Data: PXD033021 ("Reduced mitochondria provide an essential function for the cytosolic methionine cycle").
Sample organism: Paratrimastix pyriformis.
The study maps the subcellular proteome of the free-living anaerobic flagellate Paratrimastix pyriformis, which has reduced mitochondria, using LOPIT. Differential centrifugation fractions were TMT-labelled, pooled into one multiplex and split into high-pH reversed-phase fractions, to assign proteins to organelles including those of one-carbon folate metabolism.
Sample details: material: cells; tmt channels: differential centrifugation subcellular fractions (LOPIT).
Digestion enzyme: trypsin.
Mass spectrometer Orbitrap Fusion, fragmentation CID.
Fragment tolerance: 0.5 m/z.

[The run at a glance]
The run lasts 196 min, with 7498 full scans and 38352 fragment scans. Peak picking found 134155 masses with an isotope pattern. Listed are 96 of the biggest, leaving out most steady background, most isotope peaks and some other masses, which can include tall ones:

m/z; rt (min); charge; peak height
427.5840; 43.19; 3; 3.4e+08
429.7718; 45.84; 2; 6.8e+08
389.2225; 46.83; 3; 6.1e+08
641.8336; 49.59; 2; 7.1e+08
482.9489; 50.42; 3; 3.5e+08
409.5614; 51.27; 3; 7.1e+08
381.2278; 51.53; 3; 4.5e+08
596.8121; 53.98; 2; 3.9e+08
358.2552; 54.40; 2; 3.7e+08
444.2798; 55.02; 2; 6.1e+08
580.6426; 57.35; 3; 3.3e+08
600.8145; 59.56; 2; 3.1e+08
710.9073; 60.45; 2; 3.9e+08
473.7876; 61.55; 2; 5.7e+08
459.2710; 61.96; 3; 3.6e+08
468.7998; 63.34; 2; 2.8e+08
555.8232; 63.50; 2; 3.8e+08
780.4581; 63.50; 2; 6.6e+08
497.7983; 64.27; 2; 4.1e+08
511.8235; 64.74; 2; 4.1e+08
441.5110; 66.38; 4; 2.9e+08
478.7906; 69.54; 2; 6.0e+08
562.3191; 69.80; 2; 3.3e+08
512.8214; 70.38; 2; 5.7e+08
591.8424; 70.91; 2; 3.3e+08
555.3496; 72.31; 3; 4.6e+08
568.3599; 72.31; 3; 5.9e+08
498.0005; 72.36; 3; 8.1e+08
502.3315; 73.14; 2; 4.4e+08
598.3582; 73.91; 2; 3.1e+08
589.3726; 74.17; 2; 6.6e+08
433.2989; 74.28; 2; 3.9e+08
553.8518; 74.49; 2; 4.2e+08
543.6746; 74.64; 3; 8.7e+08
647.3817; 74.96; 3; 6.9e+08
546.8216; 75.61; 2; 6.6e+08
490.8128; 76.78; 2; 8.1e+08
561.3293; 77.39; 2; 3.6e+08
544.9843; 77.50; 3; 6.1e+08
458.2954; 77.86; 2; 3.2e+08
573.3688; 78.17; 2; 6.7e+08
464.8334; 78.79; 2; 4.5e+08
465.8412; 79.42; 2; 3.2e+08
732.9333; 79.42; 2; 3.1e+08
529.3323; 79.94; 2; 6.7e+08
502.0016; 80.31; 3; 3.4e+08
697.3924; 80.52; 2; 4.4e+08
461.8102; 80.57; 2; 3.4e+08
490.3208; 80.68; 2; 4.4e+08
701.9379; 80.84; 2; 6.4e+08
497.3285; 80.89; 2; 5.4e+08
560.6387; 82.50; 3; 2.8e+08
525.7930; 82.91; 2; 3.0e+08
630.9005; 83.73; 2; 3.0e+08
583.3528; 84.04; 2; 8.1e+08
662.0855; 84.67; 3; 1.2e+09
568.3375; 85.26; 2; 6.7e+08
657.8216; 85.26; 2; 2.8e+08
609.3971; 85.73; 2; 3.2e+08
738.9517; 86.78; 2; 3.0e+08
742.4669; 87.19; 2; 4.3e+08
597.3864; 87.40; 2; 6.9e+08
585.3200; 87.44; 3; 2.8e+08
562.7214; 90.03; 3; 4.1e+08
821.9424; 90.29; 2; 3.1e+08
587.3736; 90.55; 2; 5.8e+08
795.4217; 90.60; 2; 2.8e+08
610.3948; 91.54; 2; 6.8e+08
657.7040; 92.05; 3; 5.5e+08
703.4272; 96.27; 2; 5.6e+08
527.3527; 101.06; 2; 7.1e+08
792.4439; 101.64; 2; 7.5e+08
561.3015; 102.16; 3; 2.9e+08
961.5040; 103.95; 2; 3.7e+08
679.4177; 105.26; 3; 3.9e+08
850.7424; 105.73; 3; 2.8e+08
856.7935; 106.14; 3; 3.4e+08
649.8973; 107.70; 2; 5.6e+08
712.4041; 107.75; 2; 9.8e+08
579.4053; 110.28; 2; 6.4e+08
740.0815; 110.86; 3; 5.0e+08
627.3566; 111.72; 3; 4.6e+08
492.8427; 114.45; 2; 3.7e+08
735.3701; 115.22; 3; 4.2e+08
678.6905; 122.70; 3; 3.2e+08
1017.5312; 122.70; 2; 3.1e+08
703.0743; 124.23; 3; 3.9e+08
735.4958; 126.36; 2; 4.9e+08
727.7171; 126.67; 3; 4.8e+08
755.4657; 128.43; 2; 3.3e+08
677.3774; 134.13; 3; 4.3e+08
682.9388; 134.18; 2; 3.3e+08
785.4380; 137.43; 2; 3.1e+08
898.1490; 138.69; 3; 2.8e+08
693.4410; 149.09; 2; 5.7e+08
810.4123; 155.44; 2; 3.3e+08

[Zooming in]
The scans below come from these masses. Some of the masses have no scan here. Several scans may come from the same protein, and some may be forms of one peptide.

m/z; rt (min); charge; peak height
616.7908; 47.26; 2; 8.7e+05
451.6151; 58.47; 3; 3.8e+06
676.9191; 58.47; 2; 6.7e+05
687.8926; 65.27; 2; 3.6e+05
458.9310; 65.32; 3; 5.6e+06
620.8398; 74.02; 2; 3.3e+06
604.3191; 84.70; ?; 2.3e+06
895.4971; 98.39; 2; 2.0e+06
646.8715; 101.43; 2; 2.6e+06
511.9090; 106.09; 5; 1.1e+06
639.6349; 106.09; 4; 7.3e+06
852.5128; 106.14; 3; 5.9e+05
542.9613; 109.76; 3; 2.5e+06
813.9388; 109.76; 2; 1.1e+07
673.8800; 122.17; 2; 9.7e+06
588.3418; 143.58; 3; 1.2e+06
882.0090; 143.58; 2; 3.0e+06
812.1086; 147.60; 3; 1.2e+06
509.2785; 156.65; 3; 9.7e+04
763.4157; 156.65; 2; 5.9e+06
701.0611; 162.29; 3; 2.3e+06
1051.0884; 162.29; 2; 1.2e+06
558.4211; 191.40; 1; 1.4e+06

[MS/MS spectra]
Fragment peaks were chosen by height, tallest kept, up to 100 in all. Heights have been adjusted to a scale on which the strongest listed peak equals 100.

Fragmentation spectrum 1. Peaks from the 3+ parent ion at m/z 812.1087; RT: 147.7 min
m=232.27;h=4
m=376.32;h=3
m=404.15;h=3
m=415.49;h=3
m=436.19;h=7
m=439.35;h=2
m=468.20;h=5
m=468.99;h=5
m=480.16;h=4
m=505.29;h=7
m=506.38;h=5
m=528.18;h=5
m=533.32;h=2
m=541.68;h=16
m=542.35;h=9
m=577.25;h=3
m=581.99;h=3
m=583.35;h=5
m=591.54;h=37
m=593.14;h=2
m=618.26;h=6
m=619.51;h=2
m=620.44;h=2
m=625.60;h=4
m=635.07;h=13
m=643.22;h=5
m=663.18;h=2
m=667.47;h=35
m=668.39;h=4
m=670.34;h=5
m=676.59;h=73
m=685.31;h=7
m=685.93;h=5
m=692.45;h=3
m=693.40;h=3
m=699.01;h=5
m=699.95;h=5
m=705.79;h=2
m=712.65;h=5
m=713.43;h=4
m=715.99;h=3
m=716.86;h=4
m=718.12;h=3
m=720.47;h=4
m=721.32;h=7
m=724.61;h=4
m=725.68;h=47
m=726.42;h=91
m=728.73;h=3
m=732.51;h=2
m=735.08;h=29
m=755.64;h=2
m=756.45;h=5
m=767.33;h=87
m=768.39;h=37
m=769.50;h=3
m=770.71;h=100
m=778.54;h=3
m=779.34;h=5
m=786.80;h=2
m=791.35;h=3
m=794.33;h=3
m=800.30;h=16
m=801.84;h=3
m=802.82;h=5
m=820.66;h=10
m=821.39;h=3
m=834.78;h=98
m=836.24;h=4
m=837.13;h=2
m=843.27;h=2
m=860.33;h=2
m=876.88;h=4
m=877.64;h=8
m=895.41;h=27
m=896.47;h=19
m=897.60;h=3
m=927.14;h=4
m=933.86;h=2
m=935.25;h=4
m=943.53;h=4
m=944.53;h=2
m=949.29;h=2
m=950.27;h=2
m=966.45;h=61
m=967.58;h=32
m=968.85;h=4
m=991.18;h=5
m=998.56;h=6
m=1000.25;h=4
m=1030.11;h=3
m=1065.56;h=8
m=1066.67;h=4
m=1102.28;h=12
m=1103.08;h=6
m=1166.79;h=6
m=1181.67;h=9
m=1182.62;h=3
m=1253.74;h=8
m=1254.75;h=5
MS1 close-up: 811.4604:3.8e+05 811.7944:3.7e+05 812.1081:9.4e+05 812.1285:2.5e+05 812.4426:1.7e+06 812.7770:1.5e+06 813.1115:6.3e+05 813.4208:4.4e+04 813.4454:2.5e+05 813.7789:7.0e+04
Peptide candidates:
* (tmt)-LHLVDQFVSTVAQPSFGFGR, confident
Explained peaks:
mz,ion
770.71,b12 2+
834.78,b13 2+
767.33,y7
676.59,y13 2+ or b10-H2O 2+
966.45,y9
768.39,y7 isotope
591.54,b8 2+
967.58,y9 isotope
735.08,b11 2+
895.41,y8
896.47,y8 isotope
541.68,b7 2+
635.07,b9 2+
1102.28,b18 2+
1181.67,b8
1065.56,y10
436.19,y4
670.34,y6
583.35,y5
1066.67,y10 isotope
1182.62,b8 isotope
692.45,b4

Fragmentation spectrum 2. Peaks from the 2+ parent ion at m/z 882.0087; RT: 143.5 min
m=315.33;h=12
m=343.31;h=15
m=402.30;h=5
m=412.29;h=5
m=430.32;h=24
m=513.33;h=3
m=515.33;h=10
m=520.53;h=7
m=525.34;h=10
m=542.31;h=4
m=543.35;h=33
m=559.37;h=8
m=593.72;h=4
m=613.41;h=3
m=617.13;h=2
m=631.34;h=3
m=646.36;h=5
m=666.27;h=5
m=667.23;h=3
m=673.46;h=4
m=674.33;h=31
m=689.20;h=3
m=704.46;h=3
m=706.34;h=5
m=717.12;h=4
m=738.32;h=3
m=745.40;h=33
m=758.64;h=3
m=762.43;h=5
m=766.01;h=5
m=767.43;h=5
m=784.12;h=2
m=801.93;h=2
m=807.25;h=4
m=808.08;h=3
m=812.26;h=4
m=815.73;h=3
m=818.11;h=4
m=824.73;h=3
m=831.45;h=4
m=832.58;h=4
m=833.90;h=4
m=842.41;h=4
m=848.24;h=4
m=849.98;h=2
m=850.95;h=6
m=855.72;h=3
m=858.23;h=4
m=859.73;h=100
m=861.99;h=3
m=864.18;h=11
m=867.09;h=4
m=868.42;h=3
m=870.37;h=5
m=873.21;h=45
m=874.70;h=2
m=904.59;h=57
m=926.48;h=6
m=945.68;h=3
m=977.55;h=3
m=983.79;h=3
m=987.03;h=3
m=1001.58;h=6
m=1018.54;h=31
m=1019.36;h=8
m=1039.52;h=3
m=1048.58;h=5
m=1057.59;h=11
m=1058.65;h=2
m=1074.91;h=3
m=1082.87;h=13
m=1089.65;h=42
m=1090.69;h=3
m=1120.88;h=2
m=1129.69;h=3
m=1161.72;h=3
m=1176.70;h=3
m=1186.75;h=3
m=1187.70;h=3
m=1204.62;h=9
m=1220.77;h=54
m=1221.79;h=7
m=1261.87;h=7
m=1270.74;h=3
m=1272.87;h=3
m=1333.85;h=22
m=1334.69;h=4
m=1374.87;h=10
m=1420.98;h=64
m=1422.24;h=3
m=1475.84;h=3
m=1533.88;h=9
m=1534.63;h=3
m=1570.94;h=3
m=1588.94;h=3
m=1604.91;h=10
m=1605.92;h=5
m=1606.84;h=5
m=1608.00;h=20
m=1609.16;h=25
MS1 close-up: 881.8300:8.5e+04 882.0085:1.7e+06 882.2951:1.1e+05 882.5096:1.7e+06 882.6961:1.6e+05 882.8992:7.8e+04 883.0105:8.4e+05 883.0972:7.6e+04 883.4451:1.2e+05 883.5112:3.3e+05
Peptide candidates:
* (tmt)-LSIMANPTFGLTLR, confident
Explained peaks:
mz,ion
859.73,b6
1420.98,y13
904.59,y8
1220.77,y11
873.21,p-H2O 2+
1089.65,y10
543.35,b3
745.40,b5
1018.54,y9
674.33,b4
430.32,b2
1333.85,y12
343.31,b1
315.33,a1
1057.59,b8
525.34,b3-H2O
1374.87,b11
515.33,a3
1204.62,b9
559.37,y5
1019.36,y9 isotope
1221.79,y11 isotope
1261.87,b10
1001.58,y9-NH3
412.29,b2-H2O
646.36,a4
402.30,a2
706.34,y6
1334.69,y12 isotope
831.45,a6
842.41,b6-NH3
542.31,y5-NH3
1570.94,b13-H2O
1588.94,b13
1039.52,b8-H2O
1090.69,y10 isotope
1186.75,b9-H2O
1475.84,b12
1058.65,b8 isotope

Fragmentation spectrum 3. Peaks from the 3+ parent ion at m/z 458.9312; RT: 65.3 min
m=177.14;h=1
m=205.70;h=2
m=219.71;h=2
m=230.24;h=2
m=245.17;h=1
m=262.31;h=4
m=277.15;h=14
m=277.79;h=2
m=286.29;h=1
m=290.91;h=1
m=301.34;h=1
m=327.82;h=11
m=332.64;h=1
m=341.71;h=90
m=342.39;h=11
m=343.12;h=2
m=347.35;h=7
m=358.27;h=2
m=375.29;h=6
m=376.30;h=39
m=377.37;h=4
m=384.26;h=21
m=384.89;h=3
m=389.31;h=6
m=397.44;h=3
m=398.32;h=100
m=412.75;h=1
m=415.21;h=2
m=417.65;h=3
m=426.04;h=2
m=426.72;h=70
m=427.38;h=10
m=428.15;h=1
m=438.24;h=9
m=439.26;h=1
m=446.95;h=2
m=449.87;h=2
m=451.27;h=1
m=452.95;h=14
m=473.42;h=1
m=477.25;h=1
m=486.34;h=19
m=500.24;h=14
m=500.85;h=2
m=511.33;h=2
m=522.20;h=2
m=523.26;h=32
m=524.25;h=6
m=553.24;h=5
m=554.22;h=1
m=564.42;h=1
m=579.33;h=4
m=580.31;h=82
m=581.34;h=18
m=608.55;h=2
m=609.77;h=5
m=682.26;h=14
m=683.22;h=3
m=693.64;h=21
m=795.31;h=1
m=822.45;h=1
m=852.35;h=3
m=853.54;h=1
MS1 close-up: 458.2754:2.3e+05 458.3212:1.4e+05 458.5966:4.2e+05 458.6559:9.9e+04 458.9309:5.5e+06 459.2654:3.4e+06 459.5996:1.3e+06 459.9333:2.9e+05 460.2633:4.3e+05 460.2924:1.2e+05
Peptide candidates:
* (tmt)-AHDELGFK(tmt), confident
Explained peaks:
mz,ion
398.32,b5 2+
341.71,b4 2+
580.31,y3
426.72,b6 2+
376.30,y1
523.26,y2
581.34,y3 isotope
500.24,b7 2+
452.95,p-H2O 3+
277.15,b3 2+
682.26,b4
438.24,b2
347.35,y4 2+
389.31,b5-H2O 2+
524.25,y2 isotope
553.24,b3
262.31,y2 2+
377.37,y1 isotope
852.35,b6
417.65,b6-H2O 2+
683.22,b4 isotope
219.71,b2 2+
554.22,b3 isotope
439.26,b2 isotope
853.54,b6 isotope

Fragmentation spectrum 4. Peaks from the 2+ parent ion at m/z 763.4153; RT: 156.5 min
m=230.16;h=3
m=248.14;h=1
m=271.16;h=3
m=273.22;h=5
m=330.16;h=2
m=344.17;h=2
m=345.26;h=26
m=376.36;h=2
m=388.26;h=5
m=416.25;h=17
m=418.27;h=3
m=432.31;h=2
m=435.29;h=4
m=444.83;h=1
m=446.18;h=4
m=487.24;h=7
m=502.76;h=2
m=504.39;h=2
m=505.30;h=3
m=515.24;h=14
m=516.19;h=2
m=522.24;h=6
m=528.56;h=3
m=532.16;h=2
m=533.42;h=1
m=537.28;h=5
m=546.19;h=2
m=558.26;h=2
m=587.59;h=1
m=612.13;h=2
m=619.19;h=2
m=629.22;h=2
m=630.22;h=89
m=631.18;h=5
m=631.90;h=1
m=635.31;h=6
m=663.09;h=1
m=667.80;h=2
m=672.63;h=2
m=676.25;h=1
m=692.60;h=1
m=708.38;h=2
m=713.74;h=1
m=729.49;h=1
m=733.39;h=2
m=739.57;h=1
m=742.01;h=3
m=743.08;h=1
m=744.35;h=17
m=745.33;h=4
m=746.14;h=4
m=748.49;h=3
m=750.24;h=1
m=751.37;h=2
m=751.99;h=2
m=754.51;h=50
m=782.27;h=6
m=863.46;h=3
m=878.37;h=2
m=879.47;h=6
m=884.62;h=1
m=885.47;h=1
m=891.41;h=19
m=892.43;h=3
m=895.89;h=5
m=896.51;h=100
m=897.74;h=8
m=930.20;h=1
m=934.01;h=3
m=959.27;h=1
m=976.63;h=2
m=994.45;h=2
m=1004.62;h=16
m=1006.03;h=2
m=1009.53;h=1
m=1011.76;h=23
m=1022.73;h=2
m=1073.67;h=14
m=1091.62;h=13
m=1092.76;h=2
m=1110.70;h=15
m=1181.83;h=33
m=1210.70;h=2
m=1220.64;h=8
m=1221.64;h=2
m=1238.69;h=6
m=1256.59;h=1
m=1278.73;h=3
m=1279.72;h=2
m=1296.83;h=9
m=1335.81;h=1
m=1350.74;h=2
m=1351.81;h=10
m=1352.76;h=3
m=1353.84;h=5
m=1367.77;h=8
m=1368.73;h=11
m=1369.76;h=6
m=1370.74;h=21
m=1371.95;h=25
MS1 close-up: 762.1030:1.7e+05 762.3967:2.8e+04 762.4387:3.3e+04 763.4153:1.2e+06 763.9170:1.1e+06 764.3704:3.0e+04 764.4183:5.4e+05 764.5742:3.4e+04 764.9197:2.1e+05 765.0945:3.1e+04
Peptide candidates:
* (tmt)-DAVDNFLSFLR, confident
Explained peaks:
mz,ion
896.51,y7
630.22,b4
754.51,p-H2O 2+
1181.83,y10
345.26,b1
1011.76,y8
891.41,b6
744.35,b5
416.25,b2
1004.62,b7
1110.70,y9
515.24,b3
1073.67,b8-H2O
1091.62,b8
1351.81,b10
1220.64,b9-H2O
1238.69,b9
879.47,y7-NH3
522.24,y4
388.26,a2
631.18,b4 isotope
745.33,b5 isotope
435.29,y3
892.43,b6 isotope
505.30,y4-NH3
271.16,y2-NH3
863.46,a6
1352.76,b10 isotope
418.27,y3-NH3
1092.76,b8 isotope
1210.70,a9
976.63,a7
516.19,b3 isotope

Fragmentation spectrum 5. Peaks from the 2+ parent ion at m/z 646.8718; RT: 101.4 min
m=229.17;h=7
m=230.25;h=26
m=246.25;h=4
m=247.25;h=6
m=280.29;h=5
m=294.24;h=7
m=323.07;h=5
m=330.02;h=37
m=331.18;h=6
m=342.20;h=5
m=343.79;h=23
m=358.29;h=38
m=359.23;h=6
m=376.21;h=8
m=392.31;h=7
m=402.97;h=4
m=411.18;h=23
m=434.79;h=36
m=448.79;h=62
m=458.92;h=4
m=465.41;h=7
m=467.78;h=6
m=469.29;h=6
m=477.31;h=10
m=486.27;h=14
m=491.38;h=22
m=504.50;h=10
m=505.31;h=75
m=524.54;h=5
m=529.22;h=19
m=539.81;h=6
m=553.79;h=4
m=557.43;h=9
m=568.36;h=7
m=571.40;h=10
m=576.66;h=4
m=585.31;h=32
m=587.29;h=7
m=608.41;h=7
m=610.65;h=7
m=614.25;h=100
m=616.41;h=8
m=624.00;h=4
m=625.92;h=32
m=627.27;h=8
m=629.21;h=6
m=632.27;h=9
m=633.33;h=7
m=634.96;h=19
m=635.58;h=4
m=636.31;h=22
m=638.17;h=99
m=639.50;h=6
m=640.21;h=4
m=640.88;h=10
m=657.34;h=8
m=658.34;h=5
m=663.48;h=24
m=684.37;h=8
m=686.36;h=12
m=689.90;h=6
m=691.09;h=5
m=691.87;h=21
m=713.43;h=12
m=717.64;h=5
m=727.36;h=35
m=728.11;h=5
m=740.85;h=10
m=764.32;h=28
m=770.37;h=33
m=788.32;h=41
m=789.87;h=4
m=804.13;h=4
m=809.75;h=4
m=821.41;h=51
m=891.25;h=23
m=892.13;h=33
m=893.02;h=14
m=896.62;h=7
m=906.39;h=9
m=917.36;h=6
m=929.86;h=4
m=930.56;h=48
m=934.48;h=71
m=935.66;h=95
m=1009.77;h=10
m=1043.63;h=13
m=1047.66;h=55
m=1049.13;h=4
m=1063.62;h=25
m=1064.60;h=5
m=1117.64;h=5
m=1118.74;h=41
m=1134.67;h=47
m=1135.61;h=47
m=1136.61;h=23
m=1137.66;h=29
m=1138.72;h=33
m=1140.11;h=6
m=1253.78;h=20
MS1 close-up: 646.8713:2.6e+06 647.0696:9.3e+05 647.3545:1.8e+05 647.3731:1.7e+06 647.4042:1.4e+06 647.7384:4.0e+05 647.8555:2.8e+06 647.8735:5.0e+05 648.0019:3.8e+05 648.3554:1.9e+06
Peptide candidates:
* (tmt)-QFMQGLIAR, confident
Explained peaks:
mz,ion
638.17,p-H2O 2+
935.66,y8
505.31,b2
934.48,b6
1047.66,b7
821.41,b5
788.32,y7
1118.74,b8
358.29,b1
330.02,a1
764.32,b4
636.31,b3
529.22,y5
477.31,a2
657.34,y6
229.17,y2-NH3
608.41,a3
342.20,y3-NH3
246.25,y2

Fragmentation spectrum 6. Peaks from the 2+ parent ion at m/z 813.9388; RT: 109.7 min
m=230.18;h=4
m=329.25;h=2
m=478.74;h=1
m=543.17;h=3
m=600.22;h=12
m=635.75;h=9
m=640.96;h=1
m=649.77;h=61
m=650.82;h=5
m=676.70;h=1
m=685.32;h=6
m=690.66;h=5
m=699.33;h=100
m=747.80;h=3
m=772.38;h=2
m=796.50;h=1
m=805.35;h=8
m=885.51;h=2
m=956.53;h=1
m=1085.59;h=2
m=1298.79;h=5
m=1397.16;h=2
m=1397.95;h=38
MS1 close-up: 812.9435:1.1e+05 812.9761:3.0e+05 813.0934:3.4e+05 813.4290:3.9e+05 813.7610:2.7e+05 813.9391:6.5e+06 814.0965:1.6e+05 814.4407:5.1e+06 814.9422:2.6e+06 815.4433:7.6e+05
Peptide candidates:
* (tmt)-EYLHLAENVVPN, confident
Explained peaks:
mz,ion
699.33,b10 2+
649.77,b9 2+
1397.95,b10
600.22,b8 2+
635.75,b3
690.66,b10-H2O 2+
1298.79,b9
230.18,y2
885.51,b5
329.25,y3
1085.59,b7
772.38,b4
956.53,b6

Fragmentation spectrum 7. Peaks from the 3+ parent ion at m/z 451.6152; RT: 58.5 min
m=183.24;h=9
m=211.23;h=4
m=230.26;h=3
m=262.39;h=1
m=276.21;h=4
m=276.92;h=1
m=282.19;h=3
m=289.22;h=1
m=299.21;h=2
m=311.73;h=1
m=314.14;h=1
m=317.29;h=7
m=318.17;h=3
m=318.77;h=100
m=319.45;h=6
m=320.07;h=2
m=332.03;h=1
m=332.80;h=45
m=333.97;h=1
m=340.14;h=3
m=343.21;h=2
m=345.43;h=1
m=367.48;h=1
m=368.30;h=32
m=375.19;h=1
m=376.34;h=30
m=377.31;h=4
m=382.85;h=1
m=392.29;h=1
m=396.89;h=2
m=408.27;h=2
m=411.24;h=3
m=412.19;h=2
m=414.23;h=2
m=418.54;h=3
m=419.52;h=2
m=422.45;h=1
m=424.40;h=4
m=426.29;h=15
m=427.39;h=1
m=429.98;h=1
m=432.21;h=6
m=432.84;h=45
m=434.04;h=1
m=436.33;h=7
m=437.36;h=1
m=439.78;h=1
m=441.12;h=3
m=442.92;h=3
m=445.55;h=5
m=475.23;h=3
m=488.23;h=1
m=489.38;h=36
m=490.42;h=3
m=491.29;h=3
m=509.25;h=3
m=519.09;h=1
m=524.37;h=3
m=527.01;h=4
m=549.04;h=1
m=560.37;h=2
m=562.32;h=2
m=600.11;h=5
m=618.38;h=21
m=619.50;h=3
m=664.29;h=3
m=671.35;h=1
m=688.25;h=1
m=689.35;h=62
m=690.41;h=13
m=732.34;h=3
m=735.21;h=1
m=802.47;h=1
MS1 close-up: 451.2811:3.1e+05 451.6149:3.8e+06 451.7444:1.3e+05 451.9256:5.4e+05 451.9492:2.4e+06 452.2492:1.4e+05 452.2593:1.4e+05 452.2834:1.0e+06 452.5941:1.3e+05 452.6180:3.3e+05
Peptide candidates:
* (tmt)-SHPIAELK(tmt), confident
Explained peaks:
mz,ion
689.35,y4
432.84,b6 2+
332.80,b4 2+
489.38,y2
368.30,b5 2+
376.34,y1
618.38,y3
426.29,a2
690.41,y4 isotope
436.33,b2-H2O
317.29,b1
377.31,y1 isotope
276.21,b3 2+
490.42,y2 isotope
619.50,y3 isotope
437.36,b2-H2O isotope

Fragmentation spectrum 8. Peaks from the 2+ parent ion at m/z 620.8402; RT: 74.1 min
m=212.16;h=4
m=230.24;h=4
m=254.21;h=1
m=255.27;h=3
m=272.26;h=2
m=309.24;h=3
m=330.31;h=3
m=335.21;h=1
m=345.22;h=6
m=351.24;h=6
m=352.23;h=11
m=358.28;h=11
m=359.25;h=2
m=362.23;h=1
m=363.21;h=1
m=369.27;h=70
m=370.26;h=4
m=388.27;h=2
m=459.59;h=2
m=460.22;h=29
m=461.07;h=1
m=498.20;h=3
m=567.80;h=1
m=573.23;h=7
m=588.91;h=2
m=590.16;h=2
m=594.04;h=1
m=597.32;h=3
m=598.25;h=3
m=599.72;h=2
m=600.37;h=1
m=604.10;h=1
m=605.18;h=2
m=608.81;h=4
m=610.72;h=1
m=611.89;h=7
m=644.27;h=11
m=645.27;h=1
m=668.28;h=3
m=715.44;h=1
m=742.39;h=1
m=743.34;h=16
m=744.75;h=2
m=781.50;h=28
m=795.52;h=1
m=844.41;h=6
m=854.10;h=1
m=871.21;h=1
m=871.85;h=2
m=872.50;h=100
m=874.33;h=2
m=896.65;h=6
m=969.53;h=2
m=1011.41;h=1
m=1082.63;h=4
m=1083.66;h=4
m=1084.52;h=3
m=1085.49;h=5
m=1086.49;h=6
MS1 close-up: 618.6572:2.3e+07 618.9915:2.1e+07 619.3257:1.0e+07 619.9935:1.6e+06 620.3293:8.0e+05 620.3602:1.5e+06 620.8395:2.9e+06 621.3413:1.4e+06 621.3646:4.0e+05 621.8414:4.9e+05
Peptide candidates:
* (tmt)-DDLAVEPPR, confident
Explained peaks:
mz,ion
872.50,b6
369.27,y3
460.22,b2
781.50,y7
743.34,b5
352.23,y3-NH3
644.27,b4
611.89,p-H2O 2+
573.23,b3
345.22,b1
896.65,y8
351.24,y3-H2O
844.41,a6
370.26,y3 isotope
668.28,y6
255.27,y2-NH3
498.20,y4
597.32,y5
969.53,b7
272.26,y2
461.07,b2 isotope
645.27,b4 isotope

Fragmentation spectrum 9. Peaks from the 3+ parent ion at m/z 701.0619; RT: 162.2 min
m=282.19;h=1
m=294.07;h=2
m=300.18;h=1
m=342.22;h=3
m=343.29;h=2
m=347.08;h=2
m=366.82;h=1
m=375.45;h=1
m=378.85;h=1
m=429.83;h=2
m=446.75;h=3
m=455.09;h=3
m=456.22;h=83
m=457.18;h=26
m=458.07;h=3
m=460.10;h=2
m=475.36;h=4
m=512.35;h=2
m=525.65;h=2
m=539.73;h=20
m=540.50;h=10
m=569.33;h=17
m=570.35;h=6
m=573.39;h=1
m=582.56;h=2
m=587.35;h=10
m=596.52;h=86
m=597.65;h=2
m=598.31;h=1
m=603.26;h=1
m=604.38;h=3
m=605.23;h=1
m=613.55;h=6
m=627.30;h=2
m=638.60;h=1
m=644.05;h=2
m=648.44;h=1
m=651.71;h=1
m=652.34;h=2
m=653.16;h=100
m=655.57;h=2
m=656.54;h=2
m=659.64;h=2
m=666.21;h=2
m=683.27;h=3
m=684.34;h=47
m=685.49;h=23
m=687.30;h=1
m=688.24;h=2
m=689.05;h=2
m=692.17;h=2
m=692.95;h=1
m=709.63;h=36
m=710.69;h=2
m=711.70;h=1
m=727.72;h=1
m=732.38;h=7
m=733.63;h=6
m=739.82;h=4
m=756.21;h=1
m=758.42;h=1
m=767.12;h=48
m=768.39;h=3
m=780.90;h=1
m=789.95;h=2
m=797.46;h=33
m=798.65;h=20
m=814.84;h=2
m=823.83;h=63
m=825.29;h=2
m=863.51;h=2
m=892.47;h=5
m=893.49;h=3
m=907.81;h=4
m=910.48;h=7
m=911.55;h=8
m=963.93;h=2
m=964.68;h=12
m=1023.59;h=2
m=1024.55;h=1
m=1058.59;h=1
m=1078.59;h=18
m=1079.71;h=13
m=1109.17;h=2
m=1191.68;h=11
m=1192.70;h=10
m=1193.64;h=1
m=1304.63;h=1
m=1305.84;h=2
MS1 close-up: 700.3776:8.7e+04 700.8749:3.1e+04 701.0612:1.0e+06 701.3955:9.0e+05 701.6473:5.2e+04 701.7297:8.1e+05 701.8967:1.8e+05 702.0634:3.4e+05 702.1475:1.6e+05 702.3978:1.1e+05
Peptide candidates:
* (tmt)-LGGFQC(cam)GELLLDLPALR, confident
Explained peaks:
mz,ion
653.16,b10 2+
596.52,b9 2+
456.22,y4
823.83,b13 2+
767.12,b12 2+
684.34,y6
709.63,b11 2+
797.46,y7
798.65,y7 isotope
539.73,b8 2+
1078.59,b8
569.33,y5
1079.71,b8 isotope
1191.68,b9 or y11-H2O
587.35,b9-H2O 2+
910.48,y8
732.38,b5
570.35,y5 isotope
892.47,b6
604.38,b4
342.22,y3-NH3
963.93,b16 2+
1023.59,y9
512.35,y9 2+
605.23,b4 isotope
1024.55,y9 isotope

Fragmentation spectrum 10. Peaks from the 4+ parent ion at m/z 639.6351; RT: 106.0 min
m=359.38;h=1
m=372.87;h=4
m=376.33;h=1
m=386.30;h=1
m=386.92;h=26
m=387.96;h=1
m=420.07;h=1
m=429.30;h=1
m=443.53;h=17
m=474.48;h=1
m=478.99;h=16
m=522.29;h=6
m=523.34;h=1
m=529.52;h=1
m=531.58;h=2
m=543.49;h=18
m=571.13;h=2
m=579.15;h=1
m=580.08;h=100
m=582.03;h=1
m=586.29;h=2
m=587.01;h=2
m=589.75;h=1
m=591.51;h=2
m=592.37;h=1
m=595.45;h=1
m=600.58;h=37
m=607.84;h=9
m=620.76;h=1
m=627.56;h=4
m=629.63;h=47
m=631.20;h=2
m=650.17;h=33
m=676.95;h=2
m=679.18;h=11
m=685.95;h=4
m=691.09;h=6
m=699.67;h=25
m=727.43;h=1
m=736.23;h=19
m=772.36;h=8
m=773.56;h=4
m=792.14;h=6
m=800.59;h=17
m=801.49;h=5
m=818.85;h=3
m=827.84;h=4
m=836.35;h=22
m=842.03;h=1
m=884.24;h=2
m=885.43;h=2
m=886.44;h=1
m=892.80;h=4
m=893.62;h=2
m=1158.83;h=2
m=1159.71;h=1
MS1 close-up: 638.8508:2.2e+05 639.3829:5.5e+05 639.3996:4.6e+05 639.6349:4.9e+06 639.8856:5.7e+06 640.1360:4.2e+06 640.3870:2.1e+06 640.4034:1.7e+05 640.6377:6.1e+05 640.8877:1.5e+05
Against scan 6, this peptide measures about 928.65 Da heavier. Recurring here: scan 6's b4, b8 2+, b9 2+ and b10 2+. Shifted by that mass: scan 6's y2 to 1158.83 (y6 here).
Peptide candidates:
* (tmt)-EYLHLAENVVPNTLK(tmt)K(tmt), confident
Explained peaks:
mz,ion
580.08,y6 2+
629.63,y7 2+
600.58,b8 2+
650.17,b9 2+
386.92,b4 2+
699.67,b10 2+
836.35,y11 2+
736.23,y9 2+
543.49,b7 2+
800.59,y10 2+
443.53,b5 2+
478.99,b6 2+
679.18,y8 2+
772.36,b4
522.29,b2
892.80,y12 2+
531.58,y5 2+
1158.83,y6
523.34,b2 isotope
1159.71,y6 isotope

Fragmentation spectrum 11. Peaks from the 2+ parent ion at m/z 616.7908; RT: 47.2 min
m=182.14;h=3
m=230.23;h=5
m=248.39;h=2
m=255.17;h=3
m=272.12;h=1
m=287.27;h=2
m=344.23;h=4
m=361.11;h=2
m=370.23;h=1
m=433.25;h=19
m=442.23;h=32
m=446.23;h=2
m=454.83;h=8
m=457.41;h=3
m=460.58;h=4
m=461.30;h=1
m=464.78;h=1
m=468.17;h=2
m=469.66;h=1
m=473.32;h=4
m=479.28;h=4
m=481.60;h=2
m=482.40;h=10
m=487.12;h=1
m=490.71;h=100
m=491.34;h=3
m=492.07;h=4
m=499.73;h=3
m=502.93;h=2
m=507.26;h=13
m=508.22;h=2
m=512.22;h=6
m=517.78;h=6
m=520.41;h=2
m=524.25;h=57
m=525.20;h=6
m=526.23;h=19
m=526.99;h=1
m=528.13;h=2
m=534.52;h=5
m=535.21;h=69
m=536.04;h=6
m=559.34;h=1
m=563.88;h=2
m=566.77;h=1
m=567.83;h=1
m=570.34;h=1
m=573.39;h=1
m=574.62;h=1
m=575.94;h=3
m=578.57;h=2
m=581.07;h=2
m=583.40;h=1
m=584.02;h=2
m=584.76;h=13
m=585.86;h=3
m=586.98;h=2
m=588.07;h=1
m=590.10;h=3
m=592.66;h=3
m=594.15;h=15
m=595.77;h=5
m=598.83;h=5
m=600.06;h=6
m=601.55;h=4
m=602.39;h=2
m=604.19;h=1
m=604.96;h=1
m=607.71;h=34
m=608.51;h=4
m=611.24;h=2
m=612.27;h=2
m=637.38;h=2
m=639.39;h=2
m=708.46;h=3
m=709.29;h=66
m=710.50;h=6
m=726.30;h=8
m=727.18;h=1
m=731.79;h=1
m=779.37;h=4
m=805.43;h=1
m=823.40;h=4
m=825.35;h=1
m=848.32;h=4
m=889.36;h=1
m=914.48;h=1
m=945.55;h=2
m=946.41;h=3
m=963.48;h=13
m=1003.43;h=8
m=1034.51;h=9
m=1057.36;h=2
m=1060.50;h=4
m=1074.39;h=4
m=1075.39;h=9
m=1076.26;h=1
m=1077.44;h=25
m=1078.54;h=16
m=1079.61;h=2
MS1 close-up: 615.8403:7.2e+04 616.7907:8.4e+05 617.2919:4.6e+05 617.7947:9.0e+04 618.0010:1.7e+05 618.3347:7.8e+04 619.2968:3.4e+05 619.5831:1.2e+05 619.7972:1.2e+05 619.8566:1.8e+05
Peptide candidates:
* (tmt)-GGYSDRDAY, confident
Explained peaks:
mz,ion
490.71,b7 2+
709.29,b5
524.25,y4
607.71,p-H2O 2+
433.25,b6 2+
526.23,b8 2+
594.15,b4
507.26,b3
963.48,b7-NH3
1034.51,b8-NH3
726.30,y6
525.20,y4 isotope
479.28,a3
848.32,b6-NH3
344.23,b2
946.41,y8
182.14,y1
639.39,y5
508.22,b3 isotope
727.18,y6 isotope

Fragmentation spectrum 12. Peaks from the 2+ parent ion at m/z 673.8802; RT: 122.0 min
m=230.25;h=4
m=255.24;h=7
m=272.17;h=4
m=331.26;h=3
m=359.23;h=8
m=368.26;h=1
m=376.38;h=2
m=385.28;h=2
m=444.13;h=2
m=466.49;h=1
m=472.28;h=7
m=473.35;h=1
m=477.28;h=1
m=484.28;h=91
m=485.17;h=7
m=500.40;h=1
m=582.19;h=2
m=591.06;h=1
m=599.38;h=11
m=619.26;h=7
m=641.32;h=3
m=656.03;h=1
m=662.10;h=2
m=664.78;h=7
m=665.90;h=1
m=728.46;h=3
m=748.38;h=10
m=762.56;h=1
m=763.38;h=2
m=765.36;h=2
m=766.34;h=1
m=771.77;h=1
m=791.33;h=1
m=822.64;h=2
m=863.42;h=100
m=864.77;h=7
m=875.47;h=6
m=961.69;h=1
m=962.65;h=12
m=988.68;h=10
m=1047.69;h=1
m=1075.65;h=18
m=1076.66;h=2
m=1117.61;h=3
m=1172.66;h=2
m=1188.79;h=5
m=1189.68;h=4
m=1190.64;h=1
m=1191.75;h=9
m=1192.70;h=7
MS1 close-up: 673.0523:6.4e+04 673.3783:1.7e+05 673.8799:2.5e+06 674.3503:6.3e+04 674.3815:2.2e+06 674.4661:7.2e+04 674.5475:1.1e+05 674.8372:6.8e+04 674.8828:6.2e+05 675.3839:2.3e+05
Peptide candidates:
* (tmt)-ELFEDVLPR, confident
Explained peaks:
mz,ion
863.42,b5
484.28,y4
1075.65,b7
962.65,b6
599.38,y5
748.38,b4
988.68,y8
359.23,b1
255.24,y2-NH3
619.26,b3
472.28,b2
485.17,y4 isotope
875.47,y7
272.17,y2
331.26,a1
728.46,y6
385.28,y3
1172.66,b8
1076.66,b7 isotope
473.35,b2 isotope

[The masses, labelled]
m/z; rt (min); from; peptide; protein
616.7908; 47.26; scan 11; (tmt)-GGYSDRDAY; 40S ribosomal protein S10 (A0ABQ8UG20)
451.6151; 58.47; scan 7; (tmt)-SHPIAELK(tmt); 40S ribosomal protein S10 (A0ABQ8UG20)
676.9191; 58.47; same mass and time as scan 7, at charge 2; (tmt)-SHPIAELK(tmt); 40S ribosomal protein S10 (A0ABQ8UG20)
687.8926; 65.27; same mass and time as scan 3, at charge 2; (tmt)-AHDELGFK(tmt); Beta xylosidase-like protein A (Q27SS5)
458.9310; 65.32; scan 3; (tmt)-AHDELGFK(tmt); Beta xylosidase-like protein A (Q27SS5)
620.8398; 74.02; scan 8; (tmt)-DDLAVEPPR; F-box domain-containing protein (A0ABQ8UMQ5)
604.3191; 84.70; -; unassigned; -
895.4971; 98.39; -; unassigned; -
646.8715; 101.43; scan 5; (tmt)-QFMQGLIAR; Beta xylosidase-like protein A (Q27SS5)
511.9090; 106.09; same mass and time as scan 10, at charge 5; (tmt)-EYLHLAENVVPNTLK(tmt)K(tmt); 40S ribosomal protein S10 (A0ABQ8UG20)
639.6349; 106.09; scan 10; (tmt)-EYLHLAENVVPNTLK(tmt)K(tmt); 40S ribosomal protein S10 (A0ABQ8UG20)
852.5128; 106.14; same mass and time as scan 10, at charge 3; (tmt)-EYLHLAENVVPNTLK(tmt)K(tmt); 40S ribosomal protein S10 (A0ABQ8UG20)
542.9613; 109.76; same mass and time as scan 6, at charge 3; (tmt)-EYLHLAENVVPN; 40S ribosomal protein S10 (A0ABQ8UG20)
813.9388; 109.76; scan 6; (tmt)-EYLHLAENVVPN; 40S ribosomal protein S10 (A0ABQ8UG20)
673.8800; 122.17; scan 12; (tmt)-ELFEDVLPR; F-box domain-containing protein (A0ABQ8UMQ5)
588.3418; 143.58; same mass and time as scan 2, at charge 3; (tmt)-LSIMANPTFGLTLR; F-box domain-containing protein (A0ABQ8UMQ5)
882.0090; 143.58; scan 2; (tmt)-LSIMANPTFGLTLR; F-box domain-containing protein (A0ABQ8UMQ5)
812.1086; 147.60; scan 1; (tmt)-LHLVDQFVSTVAQPSFGFGR; F-box domain-containing protein (A0ABQ8UMQ5)
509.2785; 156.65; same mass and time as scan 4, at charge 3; (tmt)-DAVDNFLSFLR; F-box domain-containing protein (A0ABQ8UMQ5)
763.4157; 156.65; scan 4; (tmt)-DAVDNFLSFLR; F-box domain-containing protein (A0ABQ8UMQ5)
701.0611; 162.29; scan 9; (tmt)-LGGFQC(cam)GELLLDLPALR; F-box domain-containing protein (A0ABQ8UMQ5)
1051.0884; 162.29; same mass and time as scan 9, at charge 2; (tmt)-LGGFQC(cam)GELLLDLPALR; F-box domain-containing protein (A0ABQ8UMQ5)
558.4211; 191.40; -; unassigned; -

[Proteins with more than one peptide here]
- Scans 1, 2, 4, 8, 9 and 12: 6 peptides of F-box domain-containing protein (PAPYR_3496, A0ABQ8UMQ5). These scans cover residues 248-256, 403-411, 418-437, 527-540, 612-622 and 812-828 of its 845 residues.
- Scans 3 and 5: 2 peptides of Beta xylosidase-like protein A (Q27SS5). These scans cover residues 29-36 and 121-129 of its 204 residues.
- Scans 6, 7, 10 and 11: 4 peptides of 40S ribosomal protein S10 (PAPYR_6032, A0ABQ8UG20). These scans cover residues 99-106, 149-164 and 182-190 of its 221 residues.